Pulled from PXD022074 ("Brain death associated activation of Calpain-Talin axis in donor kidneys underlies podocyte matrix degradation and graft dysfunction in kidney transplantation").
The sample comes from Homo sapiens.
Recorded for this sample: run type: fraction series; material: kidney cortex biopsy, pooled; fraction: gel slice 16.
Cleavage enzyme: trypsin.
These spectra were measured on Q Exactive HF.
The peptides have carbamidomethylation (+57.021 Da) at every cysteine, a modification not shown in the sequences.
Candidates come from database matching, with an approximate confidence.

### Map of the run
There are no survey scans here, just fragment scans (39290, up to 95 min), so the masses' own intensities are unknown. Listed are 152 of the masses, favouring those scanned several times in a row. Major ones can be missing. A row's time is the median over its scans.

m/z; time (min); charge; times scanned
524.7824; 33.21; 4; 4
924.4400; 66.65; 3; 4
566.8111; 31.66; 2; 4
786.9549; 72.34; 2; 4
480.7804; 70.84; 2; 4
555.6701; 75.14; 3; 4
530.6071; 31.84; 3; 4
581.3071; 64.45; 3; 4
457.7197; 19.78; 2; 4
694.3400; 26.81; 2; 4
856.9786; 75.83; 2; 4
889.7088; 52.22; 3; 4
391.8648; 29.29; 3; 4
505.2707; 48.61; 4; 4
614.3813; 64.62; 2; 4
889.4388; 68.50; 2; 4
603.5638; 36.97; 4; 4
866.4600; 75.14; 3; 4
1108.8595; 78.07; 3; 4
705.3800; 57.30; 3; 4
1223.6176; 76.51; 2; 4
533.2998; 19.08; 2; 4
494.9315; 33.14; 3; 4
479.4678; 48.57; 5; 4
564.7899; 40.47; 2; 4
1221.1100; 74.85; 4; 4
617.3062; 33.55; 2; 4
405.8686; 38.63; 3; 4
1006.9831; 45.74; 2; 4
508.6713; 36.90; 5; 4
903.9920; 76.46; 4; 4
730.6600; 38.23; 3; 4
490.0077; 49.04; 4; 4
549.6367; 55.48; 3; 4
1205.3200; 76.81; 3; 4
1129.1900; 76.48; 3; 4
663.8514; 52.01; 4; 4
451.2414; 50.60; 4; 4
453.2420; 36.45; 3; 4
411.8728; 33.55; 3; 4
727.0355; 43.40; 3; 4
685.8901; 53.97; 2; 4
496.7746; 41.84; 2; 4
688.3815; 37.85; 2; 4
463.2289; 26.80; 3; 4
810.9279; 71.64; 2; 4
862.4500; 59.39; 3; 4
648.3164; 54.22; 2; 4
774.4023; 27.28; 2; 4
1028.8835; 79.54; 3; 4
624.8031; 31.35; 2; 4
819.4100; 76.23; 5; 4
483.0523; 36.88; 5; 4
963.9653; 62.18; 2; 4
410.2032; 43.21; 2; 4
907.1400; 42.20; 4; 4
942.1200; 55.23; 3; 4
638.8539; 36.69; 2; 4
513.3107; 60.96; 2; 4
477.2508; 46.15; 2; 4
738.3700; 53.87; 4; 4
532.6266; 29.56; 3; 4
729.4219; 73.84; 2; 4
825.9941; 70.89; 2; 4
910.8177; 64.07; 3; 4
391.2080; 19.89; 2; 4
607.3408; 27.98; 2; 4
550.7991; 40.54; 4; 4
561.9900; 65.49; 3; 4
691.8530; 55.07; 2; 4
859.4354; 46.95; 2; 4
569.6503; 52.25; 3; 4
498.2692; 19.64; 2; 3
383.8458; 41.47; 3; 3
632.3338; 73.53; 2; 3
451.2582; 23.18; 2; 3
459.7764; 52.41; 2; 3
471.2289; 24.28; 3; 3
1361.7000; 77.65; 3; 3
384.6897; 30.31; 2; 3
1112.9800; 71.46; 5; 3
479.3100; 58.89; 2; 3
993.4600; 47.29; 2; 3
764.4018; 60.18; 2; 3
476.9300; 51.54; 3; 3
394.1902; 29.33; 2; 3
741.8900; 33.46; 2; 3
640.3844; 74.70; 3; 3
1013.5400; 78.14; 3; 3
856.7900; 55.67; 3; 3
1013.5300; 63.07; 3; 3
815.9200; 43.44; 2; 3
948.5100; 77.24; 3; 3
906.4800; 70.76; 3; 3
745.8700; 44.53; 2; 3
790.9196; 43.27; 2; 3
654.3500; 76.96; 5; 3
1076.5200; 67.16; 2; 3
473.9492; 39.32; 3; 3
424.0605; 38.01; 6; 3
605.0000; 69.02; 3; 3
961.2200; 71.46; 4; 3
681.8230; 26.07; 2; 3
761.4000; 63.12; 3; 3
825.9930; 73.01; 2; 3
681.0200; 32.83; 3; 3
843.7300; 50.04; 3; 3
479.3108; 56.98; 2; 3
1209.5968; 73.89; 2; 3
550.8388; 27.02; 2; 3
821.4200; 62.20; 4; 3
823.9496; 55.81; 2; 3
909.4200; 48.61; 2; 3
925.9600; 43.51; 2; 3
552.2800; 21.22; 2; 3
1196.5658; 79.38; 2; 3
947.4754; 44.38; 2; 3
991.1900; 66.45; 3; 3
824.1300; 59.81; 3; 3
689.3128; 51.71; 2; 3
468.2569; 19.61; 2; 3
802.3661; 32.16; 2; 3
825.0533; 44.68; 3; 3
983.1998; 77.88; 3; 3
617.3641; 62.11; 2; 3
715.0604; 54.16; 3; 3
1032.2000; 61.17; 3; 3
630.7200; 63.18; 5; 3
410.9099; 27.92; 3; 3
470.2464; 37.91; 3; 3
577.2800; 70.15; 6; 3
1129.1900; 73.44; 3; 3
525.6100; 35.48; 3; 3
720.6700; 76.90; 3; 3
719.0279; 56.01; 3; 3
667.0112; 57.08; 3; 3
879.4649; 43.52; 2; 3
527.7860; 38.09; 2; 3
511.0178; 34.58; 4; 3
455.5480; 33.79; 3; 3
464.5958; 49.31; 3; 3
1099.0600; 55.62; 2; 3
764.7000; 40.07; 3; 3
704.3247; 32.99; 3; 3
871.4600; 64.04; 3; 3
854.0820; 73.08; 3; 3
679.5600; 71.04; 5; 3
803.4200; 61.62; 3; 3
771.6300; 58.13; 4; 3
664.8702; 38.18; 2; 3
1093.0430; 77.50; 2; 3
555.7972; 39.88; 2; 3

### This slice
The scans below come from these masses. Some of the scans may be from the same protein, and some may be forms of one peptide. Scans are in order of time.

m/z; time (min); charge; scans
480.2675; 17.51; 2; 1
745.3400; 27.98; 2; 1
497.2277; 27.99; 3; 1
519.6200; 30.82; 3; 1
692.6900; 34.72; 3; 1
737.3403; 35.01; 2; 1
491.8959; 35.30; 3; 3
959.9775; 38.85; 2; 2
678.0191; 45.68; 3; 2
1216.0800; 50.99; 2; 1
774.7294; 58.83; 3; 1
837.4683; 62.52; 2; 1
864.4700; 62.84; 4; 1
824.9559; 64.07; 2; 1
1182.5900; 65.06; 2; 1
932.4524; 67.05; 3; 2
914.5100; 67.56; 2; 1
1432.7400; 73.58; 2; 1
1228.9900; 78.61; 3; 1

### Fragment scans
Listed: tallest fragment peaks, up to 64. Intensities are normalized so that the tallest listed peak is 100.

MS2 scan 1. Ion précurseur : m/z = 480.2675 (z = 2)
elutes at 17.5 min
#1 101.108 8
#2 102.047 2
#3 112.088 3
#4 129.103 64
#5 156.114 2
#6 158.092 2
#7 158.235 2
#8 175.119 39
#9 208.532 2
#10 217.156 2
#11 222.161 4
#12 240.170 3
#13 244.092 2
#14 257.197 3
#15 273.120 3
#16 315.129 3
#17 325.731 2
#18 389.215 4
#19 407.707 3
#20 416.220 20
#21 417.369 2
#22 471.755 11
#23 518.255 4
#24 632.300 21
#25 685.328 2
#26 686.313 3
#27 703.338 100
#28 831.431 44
ID: KKANEVDR, very strong, 99%
Marked peaks:
#1 101.108 8 <a1>
#2 102.047 2 <n/a>
#3 112.088 3 <immonium R-NH3>
#4 129.103 64 <n/a>
#5 156.114 2 <n/a>
#6 158.092 2 <y1-NH3>
#7 158.235 2 <n/a>
#8 175.119 39 <y1>
#9 208.532 2 <n/a>
#10 217.156 2 <n/a>
#11 222.161 4 <n/a>
#12 240.170 3 <b2-NH3>
#13 244.092 2 <internal NE>
#14 257.197 3 <b2>
#15 273.120 3 <y2-NH3>
#16 315.129 3 <internal ANE>
#17 325.731 2 <n/a>
#18 389.215 4 <y3>
#19 407.707 3 <y7-NH3++>
#20 416.220 20 <y7++>
#21 417.369 2 <n/a>
#22 471.755 11 <p-NH3++>
#23 518.255 4 <y4>
#24 632.300 21 <y5>
#25 685.328 2 <y6-H2O>
#26 686.313 3 <y6-NH3>
#27 703.338 100 <y6>
#28 831.431 44 <y7>

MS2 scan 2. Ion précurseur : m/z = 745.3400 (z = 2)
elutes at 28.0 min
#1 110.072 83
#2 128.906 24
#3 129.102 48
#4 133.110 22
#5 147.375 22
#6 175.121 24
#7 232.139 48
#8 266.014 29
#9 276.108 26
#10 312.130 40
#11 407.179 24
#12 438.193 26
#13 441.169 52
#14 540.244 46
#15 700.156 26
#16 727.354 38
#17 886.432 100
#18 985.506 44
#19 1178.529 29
ID: SSHEVFAM(ox)HLCR, strong, 90%
Marked peaks:
#1 110.072 83 <immonium H>
#2 128.906 24 <n/a>
#3 129.102 48 <n/a>
#4 133.110 22 <n/a>
#5 147.375 22 <n/a>
#6 175.121 24 <y1>
#7 232.139 48 <n/a>
#8 266.014 29 <n/a>
#9 276.108 26 <n/a>
#10 312.130 40 <b3>
#11 407.179 24 <n/a>
#12 438.193 26 <n/a>
#13 441.169 52 <b4>
#14 540.244 46 <b5>
#15 700.156 26 <n/a>
#16 727.354 38 <n/a>
#17 886.432 100 <y7-CH4SO>
#18 985.506 44 <y8-CH4SO>
#19 1178.529 29 <y9>

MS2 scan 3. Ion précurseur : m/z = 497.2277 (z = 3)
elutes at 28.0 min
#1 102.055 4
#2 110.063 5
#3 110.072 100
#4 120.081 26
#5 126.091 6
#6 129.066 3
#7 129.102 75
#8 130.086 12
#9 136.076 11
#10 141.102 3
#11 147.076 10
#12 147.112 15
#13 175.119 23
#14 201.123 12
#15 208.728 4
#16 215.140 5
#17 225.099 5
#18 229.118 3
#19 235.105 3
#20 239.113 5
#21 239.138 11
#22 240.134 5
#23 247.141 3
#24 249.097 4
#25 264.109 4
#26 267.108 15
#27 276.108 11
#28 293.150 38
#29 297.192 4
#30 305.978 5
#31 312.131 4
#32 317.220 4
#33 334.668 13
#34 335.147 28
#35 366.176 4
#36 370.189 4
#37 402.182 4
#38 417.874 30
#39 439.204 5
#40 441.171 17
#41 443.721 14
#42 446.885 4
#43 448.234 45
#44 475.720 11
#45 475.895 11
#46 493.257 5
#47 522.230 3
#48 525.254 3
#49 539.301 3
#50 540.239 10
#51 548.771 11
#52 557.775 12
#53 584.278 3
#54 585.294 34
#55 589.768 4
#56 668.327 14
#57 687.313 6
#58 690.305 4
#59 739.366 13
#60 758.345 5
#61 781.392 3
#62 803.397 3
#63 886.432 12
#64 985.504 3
The same neutral mass as scan 2, in a different charge state and at about the same time. Shared peaks include scan 2's b3, b4, b5 and y1.
ID: SSHEVFAM(ox)HLCR, very strong, 99%
Marked peaks:
#1 102.055 4 <immonium E>
#2 110.063 5 <n/a>
#3 110.072 100 <immonium H>
#4 120.081 26 <immonium F>
#5 126.091 6 <n/a>
#6 129.066 3 <n/a>
#7 129.102 75 <n/a>
#8 130.086 12 <n/a>
#9 136.076 11 <n/a>
#10 141.102 3 <n/a>
#11 147.076 10 <a2>
#12 147.112 15 <n/a>
#13 175.119 23 <y1>
#14 201.123 12 <internal EV-CO>
#15 208.728 4 <n/a>
#16 215.140 5 <n/a>
#17 225.099 5 <internal SH>
#18 229.118 3 <internal EV>
#19 235.105 3 <n/a>
#20 239.113 5 <internal HE-CO>
#21 239.138 11 <n/a>
#22 240.134 5 <n/a>
#23 247.141 3 <n/a>
#24 249.097 4 <internal HE-H2O>
#25 264.109 4 <n/a>
#26 267.108 15 <internal HE>
#27 276.108 11 <n/a>
#28 293.150 38 <y4++>
#29 297.192 4 <n/a>
#30 305.978 5 <n/a>
#31 312.131 4 <b3>
#32 317.220 4 <n/a>
#33 334.668 13 <n/a>
#34 335.147 28 <y2>
#35 366.176 4 <internal HEV>
#36 370.189 4 <y6-CH4SO++>
#37 402.182 4 <y6++>
#38 417.874 30 <n/a>
#39 439.204 5 <y10+++>
#40 441.171 17 <b4>
#41 443.721 14 <y7-CH4SO++>
#42 446.885 4 <n/a>
#43 448.234 45 <y3>
#44 475.720 11 <y7++>
#45 475.895 11 <p-CH4SO+++>
#46 493.257 5 <y8-CH4SO++>
#47 522.230 3 <b5-H2O>
#48 525.254 3 <y8++>
#49 539.301 3 <n/a>
#50 540.239 10 <b5>
#51 548.771 11 <n/a>
#52 557.775 12 <y9-CH4SO++>
#53 584.278 3 <n/a>
#54 585.294 34 <y4>
#55 589.768 4 <y9++>
#56 668.327 14 <y5-CH4SO>
#57 687.313 6 <b6>
#58 690.305 4 <n/a>
#59 739.366 13 <y6-CH4SO>
#60 758.345 5 <b7>
#61 781.392 3 <n/a>
#62 803.397 3 <n/a>
#63 886.432 12 <y7-CH4SO>
#64 985.504 3 <y8-CH4SO>

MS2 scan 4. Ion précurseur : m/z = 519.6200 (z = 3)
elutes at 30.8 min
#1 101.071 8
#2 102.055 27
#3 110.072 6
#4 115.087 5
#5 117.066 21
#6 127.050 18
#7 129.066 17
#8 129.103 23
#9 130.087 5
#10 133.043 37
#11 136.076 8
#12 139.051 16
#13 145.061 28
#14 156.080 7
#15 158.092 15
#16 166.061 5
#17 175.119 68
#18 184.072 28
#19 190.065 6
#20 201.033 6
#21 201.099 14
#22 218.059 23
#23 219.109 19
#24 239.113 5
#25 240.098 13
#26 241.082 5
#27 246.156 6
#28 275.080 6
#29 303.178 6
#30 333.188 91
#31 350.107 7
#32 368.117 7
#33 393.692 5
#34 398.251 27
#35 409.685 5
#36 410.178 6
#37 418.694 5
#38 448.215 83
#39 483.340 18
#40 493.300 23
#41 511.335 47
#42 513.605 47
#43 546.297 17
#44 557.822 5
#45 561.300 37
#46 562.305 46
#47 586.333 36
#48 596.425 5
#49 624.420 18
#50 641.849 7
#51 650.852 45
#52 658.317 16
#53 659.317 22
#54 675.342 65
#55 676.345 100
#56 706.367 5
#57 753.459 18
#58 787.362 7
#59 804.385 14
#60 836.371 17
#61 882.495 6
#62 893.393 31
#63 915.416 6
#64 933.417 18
ID: RLQLLEEENKER, very strong, 99%
Marked peaks:
#1 101.071 8 <immonium Q>
#2 102.055 27 <immonium E>
#3 110.072 6 <n/a>
#4 115.087 5 <n/a>
#5 117.066 21 <n/a>
#6 127.050 18 <n/a>
#7 129.066 17 <n/a>
#8 129.103 23 <n/a>
#9 130.087 5 <n/a>
#10 133.043 37 <n/a>
#11 136.076 8 <n/a>
#12 139.051 16 <n/a>
#13 145.061 28 <n/a>
#14 156.080 7 <n/a>
#15 158.092 15 <y1-NH3>
#16 166.061 5 <n/a>
#17 175.119 68 <y1>
#18 184.072 28 <n/a>
#19 190.065 6 <n/a>
#20 201.033 6 <n/a>
#21 201.099 14 <n/a>
#22 218.059 23 <n/a>
#23 219.109 19 <n/a>
#24 239.113 5 <n/a>
#25 240.098 13 <n/a>
#26 241.082 5 <n/a>
#27 246.156 6 <n/a>
#28 275.080 6 <n/a>
#29 303.178 6 <n/a>
#30 333.188 91 <n/a>
#31 350.107 7 <n/a>
#32 368.117 7 <n/a>
#33 393.692 5 <y6-H2O++>
#34 398.251 27 <b3>
#35 409.685 5 <n/a>
#36 410.178 6 <n/a>
#37 418.694 5 <n/a>
#38 448.215 83 <n/a>
#39 483.340 18 <a4>
#40 493.300 23 <n/a>
#41 511.335 47 <b4>
#42 513.605 47 <n/a>
#43 546.297 17 <y4>
#44 557.822 5 <n/a>
#45 561.300 37 <n/a>
#46 562.305 46 <n/a>
#47 586.333 36 <n/a>
#48 596.425 5 <a5>
#49 624.420 18 <b5>
#50 641.849 7 <n/a>
#51 650.852 45 <n/a>
#52 658.317 16 <y5-NH3>
#53 659.317 22 <n/a>
#54 675.342 65 <y5>
#55 676.345 100 <n/a>
#56 706.367 5 <n/a>
#57 753.459 18 <b6>
#58 787.362 7 <y6-NH3>
#59 804.385 14 <y6>
#60 836.371 17 <n/a>
#61 882.495 6 <b7>
#62 893.393 31 <n/a>
#63 915.416 6 <y7-H2O>
#64 933.417 18 <y7>

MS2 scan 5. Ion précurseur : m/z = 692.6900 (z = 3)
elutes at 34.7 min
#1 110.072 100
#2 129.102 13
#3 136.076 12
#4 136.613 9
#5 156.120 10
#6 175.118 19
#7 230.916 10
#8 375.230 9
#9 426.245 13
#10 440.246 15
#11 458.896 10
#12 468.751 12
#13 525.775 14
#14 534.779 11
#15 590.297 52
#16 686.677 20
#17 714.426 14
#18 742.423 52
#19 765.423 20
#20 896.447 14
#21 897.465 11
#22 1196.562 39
ID: RVAVTGGTHGNEMSGVYLAR with an M+1 precursor, strong, 90%
Marked peaks:
#1 110.072 100 <immonium H>
#2 129.102 13 <n/a>
#3 136.076 12 <immonium Y>
#4 136.613 9 <n/a>
#5 156.120 10 <n/a>
#6 175.118 19 <y1>
#7 230.916 10 <n/a>
#8 375.230 9 <n/a>
#9 426.245 13 <n/a>
#10 440.246 15 <b9++>
#11 458.896 10 <n/a>
#12 468.751 12 <b10++>
#13 525.775 14 <b11++>
#14 534.779 11 <n/a>
#15 590.297 52 <b12++>
#16 686.677 20 <p-NH3+++>
#17 714.426 14 <a8>
#18 742.423 52 <b8>
#19 765.423 20 <y7>
#20 896.447 14 <n/a>
#21 897.465 11 <n/a>
#22 1196.562 39 <y11>

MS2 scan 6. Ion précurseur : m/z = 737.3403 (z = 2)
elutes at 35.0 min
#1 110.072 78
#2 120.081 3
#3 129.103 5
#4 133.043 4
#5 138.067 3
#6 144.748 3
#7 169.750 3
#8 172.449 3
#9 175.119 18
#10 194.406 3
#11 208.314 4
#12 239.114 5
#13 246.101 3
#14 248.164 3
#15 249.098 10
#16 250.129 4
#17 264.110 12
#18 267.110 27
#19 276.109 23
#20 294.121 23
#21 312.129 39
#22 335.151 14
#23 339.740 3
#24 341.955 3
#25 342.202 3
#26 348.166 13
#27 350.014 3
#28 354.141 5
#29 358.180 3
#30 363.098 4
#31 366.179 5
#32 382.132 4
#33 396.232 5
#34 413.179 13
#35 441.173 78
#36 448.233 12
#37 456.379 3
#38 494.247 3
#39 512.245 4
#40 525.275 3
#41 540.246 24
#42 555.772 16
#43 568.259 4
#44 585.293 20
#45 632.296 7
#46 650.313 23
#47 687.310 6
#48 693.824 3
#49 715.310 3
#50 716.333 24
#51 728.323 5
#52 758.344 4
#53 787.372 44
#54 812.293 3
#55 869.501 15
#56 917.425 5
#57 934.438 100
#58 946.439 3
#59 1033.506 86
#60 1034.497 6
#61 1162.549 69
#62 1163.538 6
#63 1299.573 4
Against scan 3, this peptide measures about 16.00 Da lighter. Shared peaks include that scan's b4, b5, b6, b7, y1, y2, y3 and y4.
ID: SSHEVFAMHLCR, very strong, 99%
Marked peaks:
#1 110.072 78 <immonium H>
#2 120.081 3 <immonium F>
#3 129.103 5 <n/a>
#4 133.043 4 <immonium C(cam)>
#5 138.067 3 <n/a>
#6 144.748 3 <n/a>
#7 169.750 3 <n/a>
#8 172.449 3 <n/a>
#9 175.119 18 <y1>
#10 194.406 3 <n/a>
#11 208.314 4 <n/a>
#12 239.114 5 <internal HE-CO>
#13 246.101 3 <n/a>
#14 248.164 3 <n/a>
#15 249.098 10 <internal HE-H2O>
#16 250.129 4 <n/a>
#17 264.110 12 <n/a>
#18 267.110 27 <internal HE>
#19 276.109 23 <n/a>
#20 294.121 23 <b3-H2O>
#21 312.129 39 <b3>
#22 335.151 14 <y2>
#23 339.740 3 <n/a>
#24 341.955 3 <n/a>
#25 342.202 3 <n/a>
#26 348.166 13 <internal HEV-H2O>
#27 350.014 3 <n/a>
#28 354.141 5 <internal SHE>
#29 358.180 3 <n/a>
#30 363.098 4 <n/a>
#31 366.179 5 <internal HEV>
#32 382.132 4 <n/a>
#33 396.232 5 <n/a>
#34 413.179 13 <a4>
#35 441.173 78 <b4>
#36 448.233 12 <y3>
#37 456.379 3 <n/a>
#38 494.247 3 <n/a>
#39 512.245 4 <a5>
#40 525.275 3 <n/a>
#41 540.246 24 <b5>
#42 555.772 16 <n/a>
#43 568.259 4 <n/a>
#44 585.293 20 <y4>
#45 632.296 7 <n/a>
#46 650.313 23 <y10++>
#47 687.310 6 <b6>
#48 693.824 3 <y11++>
#49 715.310 3 <n/a>
#50 716.333 24 <y5>
#51 728.323 5 <n/a>
#52 758.344 4 <b7>
#53 787.372 44 <y6>
#54 812.293 3 <n/a>
#55 869.501 15 <n/a>
#56 917.425 5 <n/a>
#57 934.438 100 <y7>
#58 946.439 3 <n/a>
#59 1033.506 86 <y8>
#60 1034.497 6 <n/a>
#61 1162.549 69 <y9>
#62 1163.538 6 <n/a>
#63 1299.573 4 <b11>

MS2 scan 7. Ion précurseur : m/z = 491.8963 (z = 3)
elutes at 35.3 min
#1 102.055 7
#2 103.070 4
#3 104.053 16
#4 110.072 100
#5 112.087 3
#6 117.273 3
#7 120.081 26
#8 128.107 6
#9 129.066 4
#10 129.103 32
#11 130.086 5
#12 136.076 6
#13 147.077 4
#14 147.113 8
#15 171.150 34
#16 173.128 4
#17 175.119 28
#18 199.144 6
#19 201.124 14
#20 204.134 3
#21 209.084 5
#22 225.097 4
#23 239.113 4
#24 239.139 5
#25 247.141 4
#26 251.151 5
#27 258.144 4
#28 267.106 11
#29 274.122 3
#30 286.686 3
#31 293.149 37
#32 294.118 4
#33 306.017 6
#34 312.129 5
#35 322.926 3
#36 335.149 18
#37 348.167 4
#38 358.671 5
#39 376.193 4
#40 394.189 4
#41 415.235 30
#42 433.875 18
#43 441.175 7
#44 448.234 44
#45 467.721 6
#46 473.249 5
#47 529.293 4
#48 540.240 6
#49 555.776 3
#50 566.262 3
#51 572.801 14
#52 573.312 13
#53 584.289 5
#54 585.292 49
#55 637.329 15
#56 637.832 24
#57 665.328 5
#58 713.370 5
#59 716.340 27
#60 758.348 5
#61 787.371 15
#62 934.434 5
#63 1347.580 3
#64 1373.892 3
Same neutral mass as scan 6, in a different charge state and at about the same time. Recurring here: scan 6's b7, y1, y2, y3, y4, y5, y6 and y7.
ID: SSHEVFAMHLCR, very strong, 99%
Marked peaks:
#1 102.055 7 <immonium E>
#2 103.070 4 <n/a>
#3 104.053 16 <immonium M>
#4 110.072 100 <immonium H>
#5 112.087 3 <immonium R-NH3>
#6 117.273 3 <n/a>
#7 120.081 26 <immonium F>
#8 128.107 6 <n/a>
#9 129.066 4 <n/a>
#10 129.103 32 <n/a>
#11 130.086 5 <n/a>
#12 136.076 6 <n/a>
#13 147.077 4 <a2>
#14 147.113 8 <n/a>
#15 171.150 34 <n/a>
#16 173.128 4 <n/a>
#17 175.119 28 <y1>
#18 199.144 6 <n/a>
#19 201.124 14 <n/a>
#20 204.134 3 <n/a>
#21 209.084 5 <n/a>
#22 225.097 4 <internal SH>
#23 239.113 4 <internal HE-CO>
#24 239.139 5 <n/a>
#25 247.141 4 <n/a>
#26 251.151 5 <internal HL>
#27 258.144 4 <n/a>
#28 267.106 11 <internal HE>
#29 274.122 3 <internal LC>
#30 286.686 3 <n/a>
#31 293.149 37 <y4++>
#32 294.118 4 <b3-H2O>
#33 306.017 6 <n/a>
#34 312.129 5 <b3>
#35 322.926 3 <n/a>
#36 335.149 18 <y2>
#37 348.167 4 <n/a>
#38 358.671 5 <y5++>
#39 376.193 4 <n/a>
#40 394.189 4 <y6++>
#41 415.235 30 <n/a>
#42 433.875 18 <y10+++>
#43 441.175 7 <b4>
#44 448.234 44 <y3>
#45 467.721 6 <y7++>
#46 473.249 5 <n/a>
#47 529.293 4 <n/a>
#48 540.240 6 <b5>
#49 555.776 3 <n/a>
#50 566.262 3 <n/a>
#51 572.801 14 <n/a>
#52 573.312 13 <n/a>
#53 584.289 5 <n/a>
#54 585.292 49 <y4>
#55 637.329 15 <n/a>
#56 637.832 24 <n/a>
#57 665.328 5 <n/a>
#58 713.370 5 <n/a>
#59 716.340 27 <y5>
#60 758.348 5 <b7>
#61 787.371 15 <y6>
#62 934.434 5 <y7>
#63 1347.580 3 <n/a>
#64 1373.892 3 <n/a>

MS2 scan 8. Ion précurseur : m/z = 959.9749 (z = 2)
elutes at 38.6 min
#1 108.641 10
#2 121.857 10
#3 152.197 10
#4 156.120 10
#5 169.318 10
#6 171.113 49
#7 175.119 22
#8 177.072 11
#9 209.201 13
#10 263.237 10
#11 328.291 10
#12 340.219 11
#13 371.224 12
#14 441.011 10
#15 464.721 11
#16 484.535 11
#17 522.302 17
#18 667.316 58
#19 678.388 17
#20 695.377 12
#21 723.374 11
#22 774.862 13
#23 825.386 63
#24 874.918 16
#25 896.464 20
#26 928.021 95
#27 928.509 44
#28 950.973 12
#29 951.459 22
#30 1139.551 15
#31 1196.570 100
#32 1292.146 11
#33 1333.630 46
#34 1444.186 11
ID: VAVTGGTHGNEMSGVYLAR, very strong, 99%
Marked peaks:
#1 108.641 10 <n/a>
#2 121.857 10 <n/a>
#3 152.197 10 <n/a>
#4 156.120 10 <n/a>
#5 169.318 10 <n/a>
#6 171.113 49 <b2>
#7 175.119 22 <y1>
#8 177.072 11 <n/a>
#9 209.201 13 <n/a>
#10 263.237 10 <n/a>
#11 328.291 10 <n/a>
#12 340.219 11 <n/a>
#13 371.224 12 <b4>
#14 441.011 10 <n/a>
#15 464.721 11 <n/a>
#16 484.535 11 <n/a>
#17 522.302 17 <y4>
#18 667.316 58 <y12++>
#19 678.388 17 <y6>
#20 695.377 12 <a8>
#21 723.374 11 <b8>
#22 774.862 13 <y15++>
#23 825.386 63 <y16++>
#24 874.918 16 <y17++>
#25 896.464 20 <y8>
#26 928.021 95 <n/a>
#27 928.509 44 <n/a>
#28 950.973 12 <p-H2O++>
#29 951.459 22 <p-NH3++>
#30 1139.551 15 <y10>
#31 1196.570 100 <y11>
#32 1292.146 11 <n/a>
#33 1333.630 46 <y12>
#34 1444.186 11 <n/a>

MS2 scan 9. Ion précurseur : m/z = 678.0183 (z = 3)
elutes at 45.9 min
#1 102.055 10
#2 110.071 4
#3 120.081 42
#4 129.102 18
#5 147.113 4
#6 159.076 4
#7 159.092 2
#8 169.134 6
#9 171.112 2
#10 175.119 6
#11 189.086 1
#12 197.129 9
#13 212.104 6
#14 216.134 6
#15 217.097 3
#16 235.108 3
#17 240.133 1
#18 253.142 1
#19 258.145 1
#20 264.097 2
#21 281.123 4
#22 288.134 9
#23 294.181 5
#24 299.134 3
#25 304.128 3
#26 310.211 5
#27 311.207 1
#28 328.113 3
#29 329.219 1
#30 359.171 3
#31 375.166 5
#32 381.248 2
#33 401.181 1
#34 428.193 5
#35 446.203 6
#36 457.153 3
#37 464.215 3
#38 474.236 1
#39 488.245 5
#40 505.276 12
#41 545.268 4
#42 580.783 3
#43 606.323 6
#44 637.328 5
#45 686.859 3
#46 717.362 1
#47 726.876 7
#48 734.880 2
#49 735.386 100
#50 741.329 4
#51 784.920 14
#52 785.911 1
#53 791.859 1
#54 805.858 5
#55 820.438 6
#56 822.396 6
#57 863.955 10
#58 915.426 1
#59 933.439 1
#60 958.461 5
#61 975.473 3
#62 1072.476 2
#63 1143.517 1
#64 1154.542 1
ID: ASFSAVPVLANPAATSGCRR, very strong, 99%
Marked peaks:
#1 102.055 10 <n/a>
#2 110.071 4 <n/a>
#3 120.081 42 <immonium F>
#4 129.102 18 <n/a>
#5 147.113 4 <n/a>
#6 159.076 4 <b2>
#7 159.092 2 <n/a>
#8 169.134 6 <internal VP-CO>
#9 171.112 2 <internal AV>
#10 175.119 6 <y1>
#11 189.086 1 <internal TS>
#12 197.129 9 <internal VP>
#13 212.104 6 <internal NP>
#14 216.134 6 <n/a>
#15 217.097 3 <internal SF-H2O>
#16 235.108 3 <internal SF>
#17 240.133 1 <internal PAA>
#18 253.142 1 <n/a>
#19 258.145 1 <internal SAV>
#20 264.097 2 <n/a>
#21 281.123 4 <n/a>
#22 288.134 9 <b3-H2O>
#23 294.181 5 <n/a>
#24 299.134 3 <n/a>
#25 304.128 3 <n/a>
#26 310.211 5 <internal PVL>
#27 311.207 1 <n/a>
#28 328.113 3 <n/a>
#29 329.219 1 <n/a>
#30 359.171 3 <n/a>
#31 375.166 5 <b4-H2O>
#32 381.248 2 <internal PVLA>
#33 401.181 1 <n/a>
#34 428.193 5 <n/a>
#35 446.203 6 <b5-H2O>
#36 457.153 3 <n/a>
#37 464.215 3 <b5>
#38 474.236 1 <n/a>
#39 488.245 5 <y9++>
#40 505.276 12 <n/a>
#41 545.268 4 <y10++>
#42 580.783 3 <y11++>
#43 606.323 6 <n/a>
#44 637.328 5 <y12++>
#45 686.859 3 <y13++>
#46 717.362 1 <n/a>
#47 726.876 7 <y14-NH3++>
#48 734.880 2 <n/a>
#49 735.386 100 <y14++>
#50 741.329 4 <n/a>
#51 784.920 14 <y15++>
#52 785.911 1 <n/a>
#53 791.859 1 <n/a>
#54 805.858 5 <n/a>
#55 820.438 6 <y16++>
#56 822.396 6 <n/a>
#57 863.955 10 <y17++>
#58 915.426 1 <n/a>
#59 933.439 1 <n/a>
#60 958.461 5 <y9-NH3>
#61 975.473 3 <y9>
#62 1072.476 2 <n/a>
#63 1143.517 1 <n/a>
#64 1154.542 1 <n/a>

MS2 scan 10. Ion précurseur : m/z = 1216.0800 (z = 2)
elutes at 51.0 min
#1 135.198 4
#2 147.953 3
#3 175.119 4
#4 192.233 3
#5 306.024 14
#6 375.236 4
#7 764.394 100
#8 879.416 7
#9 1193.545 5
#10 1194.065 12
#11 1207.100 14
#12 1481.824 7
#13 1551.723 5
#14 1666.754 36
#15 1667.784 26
ID: TFTSSFLNSRPTPDDPYEVTR with an M+1 precursor, weak, 60%
Marked peaks:
#1 135.198 4 <n/a>
#2 147.953 3 <n/a>
#3 175.119 4 <y1>
#4 192.233 3 <n/a>
#5 306.024 14 <n/a>
#6 375.236 4 <y3>
#7 764.394 100 <y6>
#8 879.416 7 <y7>
#9 1193.545 5 <n/a>
#10 1194.065 12 <n/a>
#11 1207.100 14 <n/a>
#12 1481.824 7 <n/a>
#13 1551.723 5 <b14>
#14 1666.754 36 <b15>
#15 1667.784 26 <n/a>

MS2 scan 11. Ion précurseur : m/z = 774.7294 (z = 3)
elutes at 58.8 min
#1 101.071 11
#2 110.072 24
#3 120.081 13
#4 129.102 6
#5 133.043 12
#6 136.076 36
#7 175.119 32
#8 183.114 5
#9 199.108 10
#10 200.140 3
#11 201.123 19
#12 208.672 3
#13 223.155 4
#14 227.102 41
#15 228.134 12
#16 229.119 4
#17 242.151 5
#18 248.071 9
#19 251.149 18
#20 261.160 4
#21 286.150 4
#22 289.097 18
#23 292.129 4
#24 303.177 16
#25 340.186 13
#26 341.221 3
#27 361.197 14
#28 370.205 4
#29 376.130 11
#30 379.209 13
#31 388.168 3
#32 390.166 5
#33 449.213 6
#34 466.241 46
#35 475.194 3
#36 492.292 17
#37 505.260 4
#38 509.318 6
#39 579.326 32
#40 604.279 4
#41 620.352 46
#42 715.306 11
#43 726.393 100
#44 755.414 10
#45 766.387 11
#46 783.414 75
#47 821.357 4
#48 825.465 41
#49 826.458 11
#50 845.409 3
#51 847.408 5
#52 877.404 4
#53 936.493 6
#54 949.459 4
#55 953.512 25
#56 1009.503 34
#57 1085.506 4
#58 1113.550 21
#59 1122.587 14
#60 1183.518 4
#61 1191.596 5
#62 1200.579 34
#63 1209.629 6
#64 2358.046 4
ID: HLQLQYPELSCQVFLYQR, very strong, 99%
Marked peaks:
#1 101.071 11 <immonium Q>
#2 110.072 24 <immonium H>
#3 120.081 13 <immonium F>
#4 129.102 6 <n/a>
#5 133.043 12 <immonium C(cam)>
#6 136.076 36 <immonium Y>
#7 175.119 32 <y1>
#8 183.114 5 <internal LS-H2O>
#9 199.108 10 <internal PE-CO>
#10 200.140 3 <internal QV-CO>
#11 201.123 19 <internal LS>
#12 208.672 3 <n/a>
#13 223.155 4 <a2>
#14 227.102 41 <internal PE>
#15 228.134 12 <internal QV>
#16 229.119 4 <n/a>
#17 242.151 5 <internal LQ>
#18 248.071 9 <internal SC>
#19 251.149 18 <b2>
#20 261.160 4 <internal FL>
#21 286.150 4 <y2-NH3>
#22 289.097 18 <internal CQ>
#23 292.129 4 <internal QY>
#24 303.177 16 <y2>
#25 340.186 13 <internal PEL>
#26 341.221 3 <n/a>
#27 361.197 14 <b3-H2O>
#28 370.205 4 <internal QLQ>
#29 376.130 11 <internal SCQ>
#30 379.209 13 <b3>
#31 388.168 3 <internal CQV>
#32 390.166 5 <internal YPE>
#33 449.213 6 <y3-NH3>
#34 466.241 46 <y3>
#35 475.194 3 <internal SCQV>
#36 492.292 17 <b4>
#37 505.260 4 <b8++>
#38 509.318 6 <n/a>
#39 579.326 32 <y4>
#40 604.279 4 <n/a>
#41 620.352 46 <b5>
#42 715.306 11 <internal PELSCQ>
#43 726.393 100 <y5>
#44 755.414 10 <a6>
#45 766.387 11 <b6-NH3>
#46 783.414 75 <b6>
#47 821.357 4 <n/a>
#48 825.465 41 <y6>
#49 826.458 11 <n/a>
#50 845.409 3 <n/a>
#51 847.408 5 <n/a>
#52 877.404 4 <n/a>
#53 936.493 6 <y7-NH3>
#54 949.459 4 <n/a>
#55 953.512 25 <y7>
#56 1009.503 34 <b8>
#57 1085.506 4 <n/a>
#58 1113.550 21 <y8>
#59 1122.587 14 <b9>
#60 1183.518 4 <n/a>
#61 1191.596 5 <n/a>
#62 1200.579 34 <y9>
#63 1209.629 6 <b10>
#64 2358.046 4 <n/a>

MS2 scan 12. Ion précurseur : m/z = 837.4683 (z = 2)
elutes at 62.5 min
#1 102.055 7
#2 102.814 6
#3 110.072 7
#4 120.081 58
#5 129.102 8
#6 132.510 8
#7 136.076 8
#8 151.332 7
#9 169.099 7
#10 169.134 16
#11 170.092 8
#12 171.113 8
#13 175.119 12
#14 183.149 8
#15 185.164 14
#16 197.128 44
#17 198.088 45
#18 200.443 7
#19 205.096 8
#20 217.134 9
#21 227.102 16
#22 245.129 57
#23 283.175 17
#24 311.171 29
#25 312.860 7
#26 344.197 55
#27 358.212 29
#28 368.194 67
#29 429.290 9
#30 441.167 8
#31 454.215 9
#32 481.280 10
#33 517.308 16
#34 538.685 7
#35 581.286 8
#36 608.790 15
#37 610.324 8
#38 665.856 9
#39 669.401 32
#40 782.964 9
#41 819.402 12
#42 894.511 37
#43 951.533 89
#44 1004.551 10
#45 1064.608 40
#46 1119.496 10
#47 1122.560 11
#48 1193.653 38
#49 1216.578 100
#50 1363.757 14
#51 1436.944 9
ID: (+26)-NGLGLELGPQPQGVLR, strong, 85%
Marked peaks:
#1 102.055 7 <immonium E>
#2 102.814 6 <n/a>
#3 110.072 7 <n/a>
#4 120.081 58 <n/a>
#5 129.102 8 <n/a>
#6 132.510 8 <n/a>
#7 136.076 8 <n/a>
#8 151.332 7 <n/a>
#9 169.099 7 <n/a>
#10 169.134 16 <n/a>
#11 170.092 8 <a2>
#12 171.113 8 <internal GL>
#13 175.119 12 <y1>
#14 183.149 8 <n/a>
#15 185.164 14 <n/a>
#16 197.128 44 <n/a>
#17 198.088 45 <b2>
#18 200.443 7 <n/a>
#19 205.096 8 <n/a>
#20 217.134 9 <n/a>
#21 227.102 16 <n/a>
#22 245.129 57 <n/a>
#23 283.175 17 <a3>
#24 311.171 29 <b3>
#25 312.860 7 <n/a>
#26 344.197 55 <n/a>
#27 358.212 29 <n/a>
#28 368.194 67 <b4>
#29 429.290 9 <n/a>
#30 441.167 8 <n/a>
#31 454.215 9 <n/a>
#32 481.280 10 <b5>
#33 517.308 16 <n/a>
#34 538.685 7 <n/a>
#35 581.286 8 <n/a>
#36 608.790 15 <n/a>
#37 610.324 8 <b6>
#38 665.856 9 <n/a>
#39 669.401 32 <y6>
#40 782.964 9 <n/a>
#41 819.402 12 <n/a>
#42 894.511 37 <y8>
#43 951.533 89 <y9>
#44 1004.551 10 <n/a>
#45 1064.608 40 <y10>
#46 1119.496 10 <n/a>
#47 1122.560 11 <n/a>
#48 1193.653 38 <y11>
#49 1216.578 100 <n/a>
#50 1363.757 14 <y13>
#51 1436.944 9 <n/a>

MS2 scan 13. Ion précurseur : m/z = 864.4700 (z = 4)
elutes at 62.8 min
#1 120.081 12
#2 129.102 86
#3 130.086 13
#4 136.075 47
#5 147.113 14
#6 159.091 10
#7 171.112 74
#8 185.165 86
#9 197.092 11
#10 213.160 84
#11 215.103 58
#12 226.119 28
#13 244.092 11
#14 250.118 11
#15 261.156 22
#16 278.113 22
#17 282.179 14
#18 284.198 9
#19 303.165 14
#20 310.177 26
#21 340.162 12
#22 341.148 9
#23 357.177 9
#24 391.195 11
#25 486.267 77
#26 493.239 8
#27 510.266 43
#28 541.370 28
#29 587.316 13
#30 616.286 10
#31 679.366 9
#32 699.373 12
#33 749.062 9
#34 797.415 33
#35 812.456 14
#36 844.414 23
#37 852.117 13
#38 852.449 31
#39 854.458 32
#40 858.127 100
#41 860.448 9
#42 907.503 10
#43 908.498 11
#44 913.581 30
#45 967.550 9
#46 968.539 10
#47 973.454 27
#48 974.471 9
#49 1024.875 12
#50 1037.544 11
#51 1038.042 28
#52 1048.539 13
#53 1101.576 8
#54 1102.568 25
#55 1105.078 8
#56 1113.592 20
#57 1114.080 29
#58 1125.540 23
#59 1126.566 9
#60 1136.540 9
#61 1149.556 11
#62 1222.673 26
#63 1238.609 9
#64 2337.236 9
ID: IVVAGNNEDVSFSRPADLDLIQSTPFKPLALK, strong, 90%
Marked peaks:
#1 120.081 12 <immonium F>
#2 129.102 86 <y1-H2O>
#3 130.086 13 <y1-NH3>
#4 136.075 47 <n/a>
#5 147.113 14 <y1>
#6 159.091 10 <n/a>
#7 171.112 74 <n/a>
#8 185.165 86 <a2>
#9 197.092 11 <n/a>
#10 213.160 84 <b2>
#11 215.103 58 <n/a>
#12 226.119 28 <n/a>
#13 244.092 11 <n/a>
#14 250.118 11 <n/a>
#15 261.156 22 <n/a>
#16 278.113 22 <n/a>
#17 282.179 14 <internal PLA>
#18 284.198 9 <n/a>
#19 303.165 14 <n/a>
#20 310.177 26 <n/a>
#21 340.162 12 <n/a>
#22 341.148 9 <n/a>
#23 357.177 9 <n/a>
#24 391.195 11 <n/a>
#25 486.267 77 <n/a>
#26 493.239 8 <n/a>
#27 510.266 43 <n/a>
#28 541.370 28 <y5>
#29 587.316 13 <n/a>
#30 616.286 10 <n/a>
#31 679.366 9 <n/a>
#32 699.373 12 <n/a>
#33 749.062 9 <n/a>
#34 797.415 33 <b8>
#35 812.456 14 <n/a>
#36 844.414 23 <n/a>
#37 852.117 13 <n/a>
#38 852.449 31 <n/a>
#39 854.458 32 <n/a>
#40 858.127 100 <n/a>
#41 860.448 9 <n/a>
#42 907.503 10 <n/a>
#43 908.498 11 <n/a>
#44 913.581 30 <y8>
#45 967.550 9 <n/a>
#46 968.539 10 <n/a>
#47 973.454 27 <n/a>
#48 974.471 9 <n/a>
#49 1024.875 12 <y28+++>
#50 1037.544 11 <n/a>
#51 1038.042 28 <n/a>
#52 1048.539 13 <y29+++>
#53 1101.576 8 <n/a>
#54 1102.568 25 <n/a>
#55 1105.078 8 <b21-NH3++>
#56 1113.592 20 <b21++>
#57 1114.080 29 <n/a>
#58 1125.540 23 <n/a>
#59 1126.566 9 <n/a>
#60 1136.540 9 <n/a>
#61 1149.556 11 <n/a>
#62 1222.673 26 <y22++>
#63 1238.609 9 <n/a>
#64 2337.236 9 <n/a>

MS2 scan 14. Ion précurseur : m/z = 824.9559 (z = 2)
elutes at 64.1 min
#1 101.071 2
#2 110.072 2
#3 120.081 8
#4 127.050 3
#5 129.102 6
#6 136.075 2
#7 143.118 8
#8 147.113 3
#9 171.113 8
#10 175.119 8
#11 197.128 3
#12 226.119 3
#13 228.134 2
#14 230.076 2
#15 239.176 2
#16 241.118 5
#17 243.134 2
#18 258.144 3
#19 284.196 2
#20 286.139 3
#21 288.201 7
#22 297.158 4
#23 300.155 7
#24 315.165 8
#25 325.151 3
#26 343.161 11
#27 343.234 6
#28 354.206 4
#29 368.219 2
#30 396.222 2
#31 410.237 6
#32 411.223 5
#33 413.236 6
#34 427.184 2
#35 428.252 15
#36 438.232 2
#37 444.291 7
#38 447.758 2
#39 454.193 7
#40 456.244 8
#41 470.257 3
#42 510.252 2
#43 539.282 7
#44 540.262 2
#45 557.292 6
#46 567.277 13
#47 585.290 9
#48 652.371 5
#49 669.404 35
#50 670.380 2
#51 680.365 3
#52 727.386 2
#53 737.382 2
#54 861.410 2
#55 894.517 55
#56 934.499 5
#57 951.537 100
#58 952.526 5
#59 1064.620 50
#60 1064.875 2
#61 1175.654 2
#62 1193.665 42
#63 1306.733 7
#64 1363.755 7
Compared with scan 12, this peptide measures about 25.02 Da lighter. Shared peaks include scan 12's y1, y6, y8, y9, y10, y11 and y13. Moved by the same mass: that scan's b3 to 286.14, b4 to 343.16, b5 to 456.24, b6 to 585.29.
ID: N(deam)GLGLELGPQPQGVLR, very strong, 99%
Marked peaks:
#1 101.071 2 <immonium Q>
#2 110.072 2 <n/a>
#3 120.081 8 <n/a>
#4 127.050 3 <n/a>
#5 129.102 6 <n/a>
#6 136.075 2 <n/a>
#7 143.118 8 <internal GL-CO>
#8 147.113 3 <n/a>
#9 171.113 8 <internal GL>
#10 175.119 8 <y1>
#11 197.128 3 <n/a>
#12 226.119 3 <internal PQ>
#13 228.134 2 <internal GLG>
#14 230.076 2 <n/a>
#15 239.176 2 <n/a>
#16 241.118 5 <n/a>
#17 243.134 2 <internal LE>
#18 258.144 3 <a3>
#19 284.196 2 <internal LGL>
#20 286.139 3 <b3>
#21 288.201 7 <y2>
#22 297.158 4 <n/a>
#23 300.155 7 <internal GLE>
#24 315.165 8 <a4>
#25 325.151 3 <b4-H2O>
#26 343.161 11 <b4>
#27 343.234 6 <n/a>
#28 354.206 4 <n/a>
#29 368.219 2 <n/a>
#30 396.222 2 <internal LGPQ>
#31 410.237 6 <n/a>
#32 411.223 5 <n/a>
#33 413.236 6 <internal LGLE>
#34 427.184 2 <n/a>
#35 428.252 15 <a5>
#36 438.232 2 <b5-H2O>
#37 444.291 7 <y4>
#38 447.758 2 <y8++>
#39 454.193 7 <n/a>
#40 456.244 8 <b5>
#41 470.257 3 <n/a>
#42 510.252 2 <n/a>
#43 539.282 7 <n/a>
#44 540.262 2 <n/a>
#45 557.292 6 <a6>
#46 567.277 13 <b6-H2O>
#47 585.290 9 <b6>
#48 652.371 5 <y6-NH3>
#49 669.404 35 <y6>
#50 670.380 2 <n/a>
#51 680.365 3 <b7-H2O>
#52 727.386 2 <n/a>
#53 737.382 2 <b8-H2O>
#54 861.410 2 <n/a>
#55 894.517 55 <y8>
#56 934.499 5 <y9-NH3>
#57 951.537 100 <y9>
#58 952.526 5 <n/a>
#59 1064.620 50 <y10>
#60 1064.875 2 <n/a>
#61 1175.654 2 <y11-H2O>
#62 1193.665 42 <y11>
#63 1306.733 7 <y12>
#64 1363.755 7 <y13>

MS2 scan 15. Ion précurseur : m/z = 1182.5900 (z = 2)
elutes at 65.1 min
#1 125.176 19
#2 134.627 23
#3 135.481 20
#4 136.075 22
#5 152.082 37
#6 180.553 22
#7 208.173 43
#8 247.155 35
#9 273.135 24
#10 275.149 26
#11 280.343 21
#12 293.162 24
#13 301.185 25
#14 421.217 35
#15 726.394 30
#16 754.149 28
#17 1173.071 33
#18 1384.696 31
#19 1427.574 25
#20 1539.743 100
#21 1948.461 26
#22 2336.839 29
ID: (ac)-HLQLQYPELSCQVFLYQR, very weak, 35%
Marked peaks:
#1 125.176 19 <n/a>
#2 134.627 23 <n/a>
#3 135.481 20 <n/a>
#4 136.075 22 <immonium Y>
#5 152.082 37 <a1>
#6 180.553 22 <n/a>
#7 208.173 43 <n/a>
#8 247.155 35 <n/a>
#9 273.135 24 <n/a>
#10 275.149 26 <b2-H2O>
#11 280.343 21 <n/a>
#12 293.162 24 <b2>
#13 301.185 25 <n/a>
#14 421.217 35 <b3>
#15 726.394 30 <y5>
#16 754.149 28 <n/a>
#17 1173.071 33 <n/a>
#18 1384.696 31 <n/a>
#19 1427.574 25 <n/a>
#20 1539.743 100 <b12>
#21 1948.461 26 <n/a>
#22 2336.839 29 <n/a>

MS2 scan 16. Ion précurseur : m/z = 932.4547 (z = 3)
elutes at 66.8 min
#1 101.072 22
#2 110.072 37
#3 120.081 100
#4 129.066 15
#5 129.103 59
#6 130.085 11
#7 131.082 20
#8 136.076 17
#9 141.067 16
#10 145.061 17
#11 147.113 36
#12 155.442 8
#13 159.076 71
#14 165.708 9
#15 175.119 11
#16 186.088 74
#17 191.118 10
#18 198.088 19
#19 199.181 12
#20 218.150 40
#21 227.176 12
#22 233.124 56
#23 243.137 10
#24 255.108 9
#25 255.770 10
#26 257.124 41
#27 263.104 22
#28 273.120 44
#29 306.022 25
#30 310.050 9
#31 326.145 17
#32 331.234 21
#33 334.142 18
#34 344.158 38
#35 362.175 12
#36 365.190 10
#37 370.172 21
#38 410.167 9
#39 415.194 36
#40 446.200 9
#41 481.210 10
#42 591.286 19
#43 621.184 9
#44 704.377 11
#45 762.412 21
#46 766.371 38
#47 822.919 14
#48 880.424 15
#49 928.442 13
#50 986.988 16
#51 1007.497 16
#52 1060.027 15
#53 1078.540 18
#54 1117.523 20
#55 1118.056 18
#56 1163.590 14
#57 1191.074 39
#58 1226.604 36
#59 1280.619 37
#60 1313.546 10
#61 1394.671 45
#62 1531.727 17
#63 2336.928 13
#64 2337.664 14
ID: ASGQAFDFVLDLHNTTANMGTCLIAK, very strong, 99%
Marked peaks:
#1 101.072 22 <immonium Q>
#2 110.072 37 <immonium H>
#3 120.081 100 <immonium F>
#4 129.066 15 <n/a>
#5 129.103 59 <y1-H2O>
#6 130.085 11 <y1-NH3>
#7 131.082 20 <a2>
#8 136.076 17 <n/a>
#9 141.067 16 <b2-H2O>
#10 145.061 17 <internal SG>
#11 147.113 36 <y1>
#12 155.442 8 <n/a>
#13 159.076 71 <b2>
#14 165.708 9 <n/a>
#15 175.119 11 <n/a>
#16 186.088 74 <internal GQ>
#17 191.118 10 <n/a>
#18 198.088 19 <b3-H2O>
#19 199.181 12 <internal LI-CO>
#20 218.150 40 <y2>
#21 227.176 12 <internal LI>
#22 233.124 56 <n/a>
#23 243.137 10 <n/a>
#24 255.108 9 <internal SGQ-H2O>
#25 255.770 10 <n/a>
#26 257.124 41 <internal GQA>
#27 263.104 22 <internal FD>
#28 273.120 44 <internal SGQ>
#29 306.022 25 <n/a>
#30 310.050 9 <n/a>
#31 326.145 17 <b4-H2O>
#32 331.234 21 <y3>
#33 334.142 18 <internal AFD>
#34 344.158 38 <b4>
#35 362.175 12 <n/a>
#36 365.190 10 <internal LHN>
#37 370.172 21 <n/a>
#38 410.167 9 <n/a>
#39 415.194 36 <b5>
#40 446.200 9 <n/a>
#41 481.210 10 <internal AFDF>
#42 591.286 19 <n/a>
#43 621.184 9 <n/a>
#44 704.377 11 <n/a>
#45 762.412 21 <y7>
#46 766.371 38 <y14++>
#47 822.919 14 <y15++>
#48 880.424 15 <y16++>
#49 928.442 13 <y17-NH3++>
#50 986.988 16 <n/a>
#51 1007.497 16 <y9>
#52 1060.027 15 <y19++>
#53 1078.540 18 <y10>
#54 1117.523 20 <n/a>
#55 1118.056 18 <n/a>
#56 1163.590 14 <n/a>
#57 1191.074 39 <y21++>
#58 1226.604 36 <y22++>
#59 1280.619 37 <y12>
#60 1313.546 10 <n/a>
#61 1394.671 45 <y13>
#62 1531.727 17 <y14>
#63 2336.928 13 <n/a>
#64 2337.664 14 <n/a>

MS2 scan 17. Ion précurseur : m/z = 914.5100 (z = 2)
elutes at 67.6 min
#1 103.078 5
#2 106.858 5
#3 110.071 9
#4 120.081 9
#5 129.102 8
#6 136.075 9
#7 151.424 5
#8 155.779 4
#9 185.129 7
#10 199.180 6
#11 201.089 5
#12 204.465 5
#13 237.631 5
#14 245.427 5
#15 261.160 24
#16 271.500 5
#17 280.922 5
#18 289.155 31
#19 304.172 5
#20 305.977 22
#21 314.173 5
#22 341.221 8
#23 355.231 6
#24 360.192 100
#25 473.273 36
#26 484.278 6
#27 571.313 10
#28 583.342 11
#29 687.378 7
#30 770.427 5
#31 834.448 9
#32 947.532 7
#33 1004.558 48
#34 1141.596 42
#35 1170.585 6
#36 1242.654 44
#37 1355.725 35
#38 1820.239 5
ID: (+26)-VYAILTHGIFSGPAISR, strong, 85%
Marked peaks:
#1 103.078 5 <n/a>
#2 106.858 5 <n/a>
#3 110.071 9 <immonium H>
#4 120.081 9 <immonium F>
#5 129.102 8 <n/a>
#6 136.075 9 <immonium Y>
#7 151.424 5 <n/a>
#8 155.779 4 <n/a>
#9 185.129 7 <internal AI>
#10 199.180 6 <n/a>
#11 201.089 5 <n/a>
#12 204.465 5 <n/a>
#13 237.631 5 <n/a>
#14 245.427 5 <n/a>
#15 261.160 24 <a2>
#16 271.500 5 <n/a>
#17 280.922 5 <n/a>
#18 289.155 31 <b2>
#19 304.172 5 <n/a>
#20 305.977 22 <n/a>
#21 314.173 5 <n/a>
#22 341.221 8 <n/a>
#23 355.231 6 <n/a>
#24 360.192 100 <b3>
#25 473.273 36 <b4>
#26 484.278 6 <n/a>
#27 571.313 10 <b10++>
#28 583.342 11 <n/a>
#29 687.378 7 <y7>
#30 770.427 5 <y15++>
#31 834.448 9 <y8>
#32 947.532 7 <y9>
#33 1004.558 48 <y10>
#34 1141.596 42 <y11>
#35 1170.585 6 <n/a>
#36 1242.654 44 <y12>
#37 1355.725 35 <y13>
#38 1820.239 5 <n/a>

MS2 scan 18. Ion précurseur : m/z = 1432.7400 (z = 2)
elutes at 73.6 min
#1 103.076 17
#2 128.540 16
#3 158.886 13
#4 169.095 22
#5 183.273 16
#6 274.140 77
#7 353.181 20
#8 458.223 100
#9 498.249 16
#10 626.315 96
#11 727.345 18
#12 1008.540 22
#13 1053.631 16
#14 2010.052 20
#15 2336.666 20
ID: GVAFVQTEKFTFTVPAMPALTPAPSPAS with an M+2 precursor, weak, 55%; GVAFVQ(deam)TEKFTFTVPAMPALTPAPSPAS with an M+1 precursor, very weak, 5%
Marked peaks (top candidate):
#1 103.076 17 <n/a>
#2 128.540 16 <n/a>
#3 158.886 13 <n/a>
#4 169.095 22 <internal PA>
#5 183.273 16 <n/a>
#6 274.140 77 <y3>
#7 353.181 20 <internal PAPS>
#8 458.223 100 <y5>
#9 498.249 16 <n/a>
#10 626.315 96 <y7>
#11 727.345 18 <n/a>
#12 1008.540 22 <y11>
#13 1053.631 16 <n/a>
#14 2010.052 20 <n/a>
#15 2336.666 20 <n/a>

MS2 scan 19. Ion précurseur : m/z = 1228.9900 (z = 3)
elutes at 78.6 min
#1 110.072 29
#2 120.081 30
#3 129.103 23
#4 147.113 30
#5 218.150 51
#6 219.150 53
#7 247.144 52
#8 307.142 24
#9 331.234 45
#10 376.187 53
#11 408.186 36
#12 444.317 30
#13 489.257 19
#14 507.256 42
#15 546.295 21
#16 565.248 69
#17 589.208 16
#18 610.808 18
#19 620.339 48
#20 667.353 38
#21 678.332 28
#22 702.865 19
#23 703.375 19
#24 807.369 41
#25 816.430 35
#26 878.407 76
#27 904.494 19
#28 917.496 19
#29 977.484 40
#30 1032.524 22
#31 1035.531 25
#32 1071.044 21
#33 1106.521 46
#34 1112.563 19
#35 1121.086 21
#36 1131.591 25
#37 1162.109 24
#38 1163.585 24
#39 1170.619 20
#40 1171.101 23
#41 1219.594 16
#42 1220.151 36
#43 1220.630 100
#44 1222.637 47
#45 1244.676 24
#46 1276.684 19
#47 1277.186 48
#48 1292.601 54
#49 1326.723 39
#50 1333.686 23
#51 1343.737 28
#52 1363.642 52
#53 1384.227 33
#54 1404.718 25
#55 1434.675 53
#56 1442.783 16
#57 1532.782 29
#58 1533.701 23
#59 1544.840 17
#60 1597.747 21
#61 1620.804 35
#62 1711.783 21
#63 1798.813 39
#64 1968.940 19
ID: QRDMYRILLSQTTGVAIPLHASSLDDVSLASTPK with an M+1 precursor, weak, 60%
Marked peaks:
#1 110.072 29 <immonium H>
#2 120.081 30 <n/a>
#3 129.103 23 <y1-H2O>
#4 147.113 30 <y1>
#5 218.150 51 <n/a>
#6 219.150 53 <n/a>
#7 247.144 52 <n/a>
#8 307.142 24 <n/a>
#9 331.234 45 <n/a>
#10 376.187 53 <n/a>
#11 408.186 36 <n/a>
#12 444.317 30 <n/a>
#13 489.257 19 <n/a>
#14 507.256 42 <n/a>
#15 546.295 21 <n/a>
#16 565.248 69 <n/a>
#17 589.208 16 <n/a>
#18 610.808 18 <n/a>
#19 620.339 48 <n/a>
#20 667.353 38 <n/a>
#21 678.332 28 <n/a>
#22 702.865 19 <b11++>
#23 703.375 19 <n/a>
#24 807.369 41 <n/a>
#25 816.430 35 <n/a>
#26 878.407 76 <n/a>
#27 904.494 19 <n/a>
#28 917.496 19 <y9>
#29 977.484 40 <n/a>
#30 1032.524 22 <y10>
#31 1035.531 25 <n/a>
#32 1071.044 21 <n/a>
#33 1106.521 46 <n/a>
#34 1112.563 19 <n/a>
#35 1121.086 21 <n/a>
#36 1131.591 25 <y23-H2O++>
#37 1162.109 24 <n/a>
#38 1163.585 24 <n/a>
#39 1170.619 20 <n/a>
#40 1171.101 23 <n/a>
#41 1219.594 16 <n/a>
#42 1220.151 36 <n/a>
#43 1220.630 100 <n/a>
#44 1222.637 47 <p-H2O+++>
#45 1244.676 24 <n/a>
#46 1276.684 19 <b10>
#47 1277.186 48 <n/a>
#48 1292.601 54 <n/a>
#49 1326.723 39 <b24++>
#50 1333.686 23 <n/a>
#51 1343.737 28 <n/a>
#52 1363.642 52 <n/a>
#53 1384.227 33 <b25++>
#54 1404.718 25 <b11>
#55 1434.675 53 <n/a>
#56 1442.783 16 <n/a>
#57 1532.782 29 <n/a>
#58 1533.701 23 <n/a>
#59 1544.840 17 <n/a>
#60 1597.747 21 <n/a>
#61 1620.804 35 <n/a>
#62 1711.783 21 <n/a>
#63 1798.813 39 <n/a>
#64 1968.940 19 <n/a>

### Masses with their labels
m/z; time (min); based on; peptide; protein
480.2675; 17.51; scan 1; KKANEVDR; PRPS2 (or a close relative)
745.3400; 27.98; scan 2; SSHEVFAM(ox)HLCR; ACY3
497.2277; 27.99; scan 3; SSHEVFAM(ox)HLCR; ACY3
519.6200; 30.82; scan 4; RLQLLEEENKER; MFF
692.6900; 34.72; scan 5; RVAVTGGTHGNEMSGVYLAR with an M+1 precursor; ACY3
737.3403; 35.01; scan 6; SSHEVFAMHLCR; ACY3
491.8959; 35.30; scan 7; SSHEVFAMHLCR; ACY3
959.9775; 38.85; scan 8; VAVTGGTHGNEMSGVYLAR; ACY3
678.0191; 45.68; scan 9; ASFSAVPVLANPAATSGCRR; ACY3
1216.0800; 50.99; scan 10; TFTSSFLNSRPTPDDPYEVTR with an M+1 precursor (uncertain); ACY3, if the peptide is right
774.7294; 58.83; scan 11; HLQLQYPELSCQVFLYQR; ACY3
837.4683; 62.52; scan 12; (+26)-NGLGLELGPQPQGVLR; ACY3
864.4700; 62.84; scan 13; IVVAGNNEDVSFSRPADLDLIQSTPFKPLALK; MFF
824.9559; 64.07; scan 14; N(deam)GLGLELGPQPQGVLR; ACY3
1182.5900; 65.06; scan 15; (ac)-HLQLQYPELSCQVFLYQR (only a guess); ACY3, if the peptide is right
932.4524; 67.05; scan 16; ASGQAFDFVLDLHNTTANMGTCLIAK; ACY3
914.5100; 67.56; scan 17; (+26)-VYAILTHGIFSGPAISR; PRPS2 (or a close relative)
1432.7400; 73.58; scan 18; GVAFVQTEKFTFTVPAMPALTPAPSPAS with an M+2 precursor (uncertain); ACY3, if the peptide is right
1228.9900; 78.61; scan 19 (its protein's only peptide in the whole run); QRDMYRILLSQTTGVAIPLHASSLDDVSLASTPK with an M+1 precursor (uncertain); TPR, if the peptide is right (rests on one peptide)

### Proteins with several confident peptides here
- Scans 1 and 17: 2 peptides of Ribose-phosphate pyrophosphokinase 2 (PRPS2, P11908). These scans cover residues 197-204 and 244-260 of its 318 residues. Each could also come from a close relative.
- Scans 2, 3, 5, 6, 7, 8, 9, 11, 12, 14 and 16: 7 peptides of N-acyl-aromatic-L-amino acid amidohydrolase (carboxylate-forming) (ACY3, Q96HD9). These scans cover residues 13-32, 44-63, 104-159 and 173-188 of its 319 residues. Scans 10, 15 and 18 may belong here too.
- Scans 4 and 13: 2 peptides of Mitochondrial fission factor (MFF, Q9GZY8). These scans cover residues 83-114 and 306-317 of its 342 residues.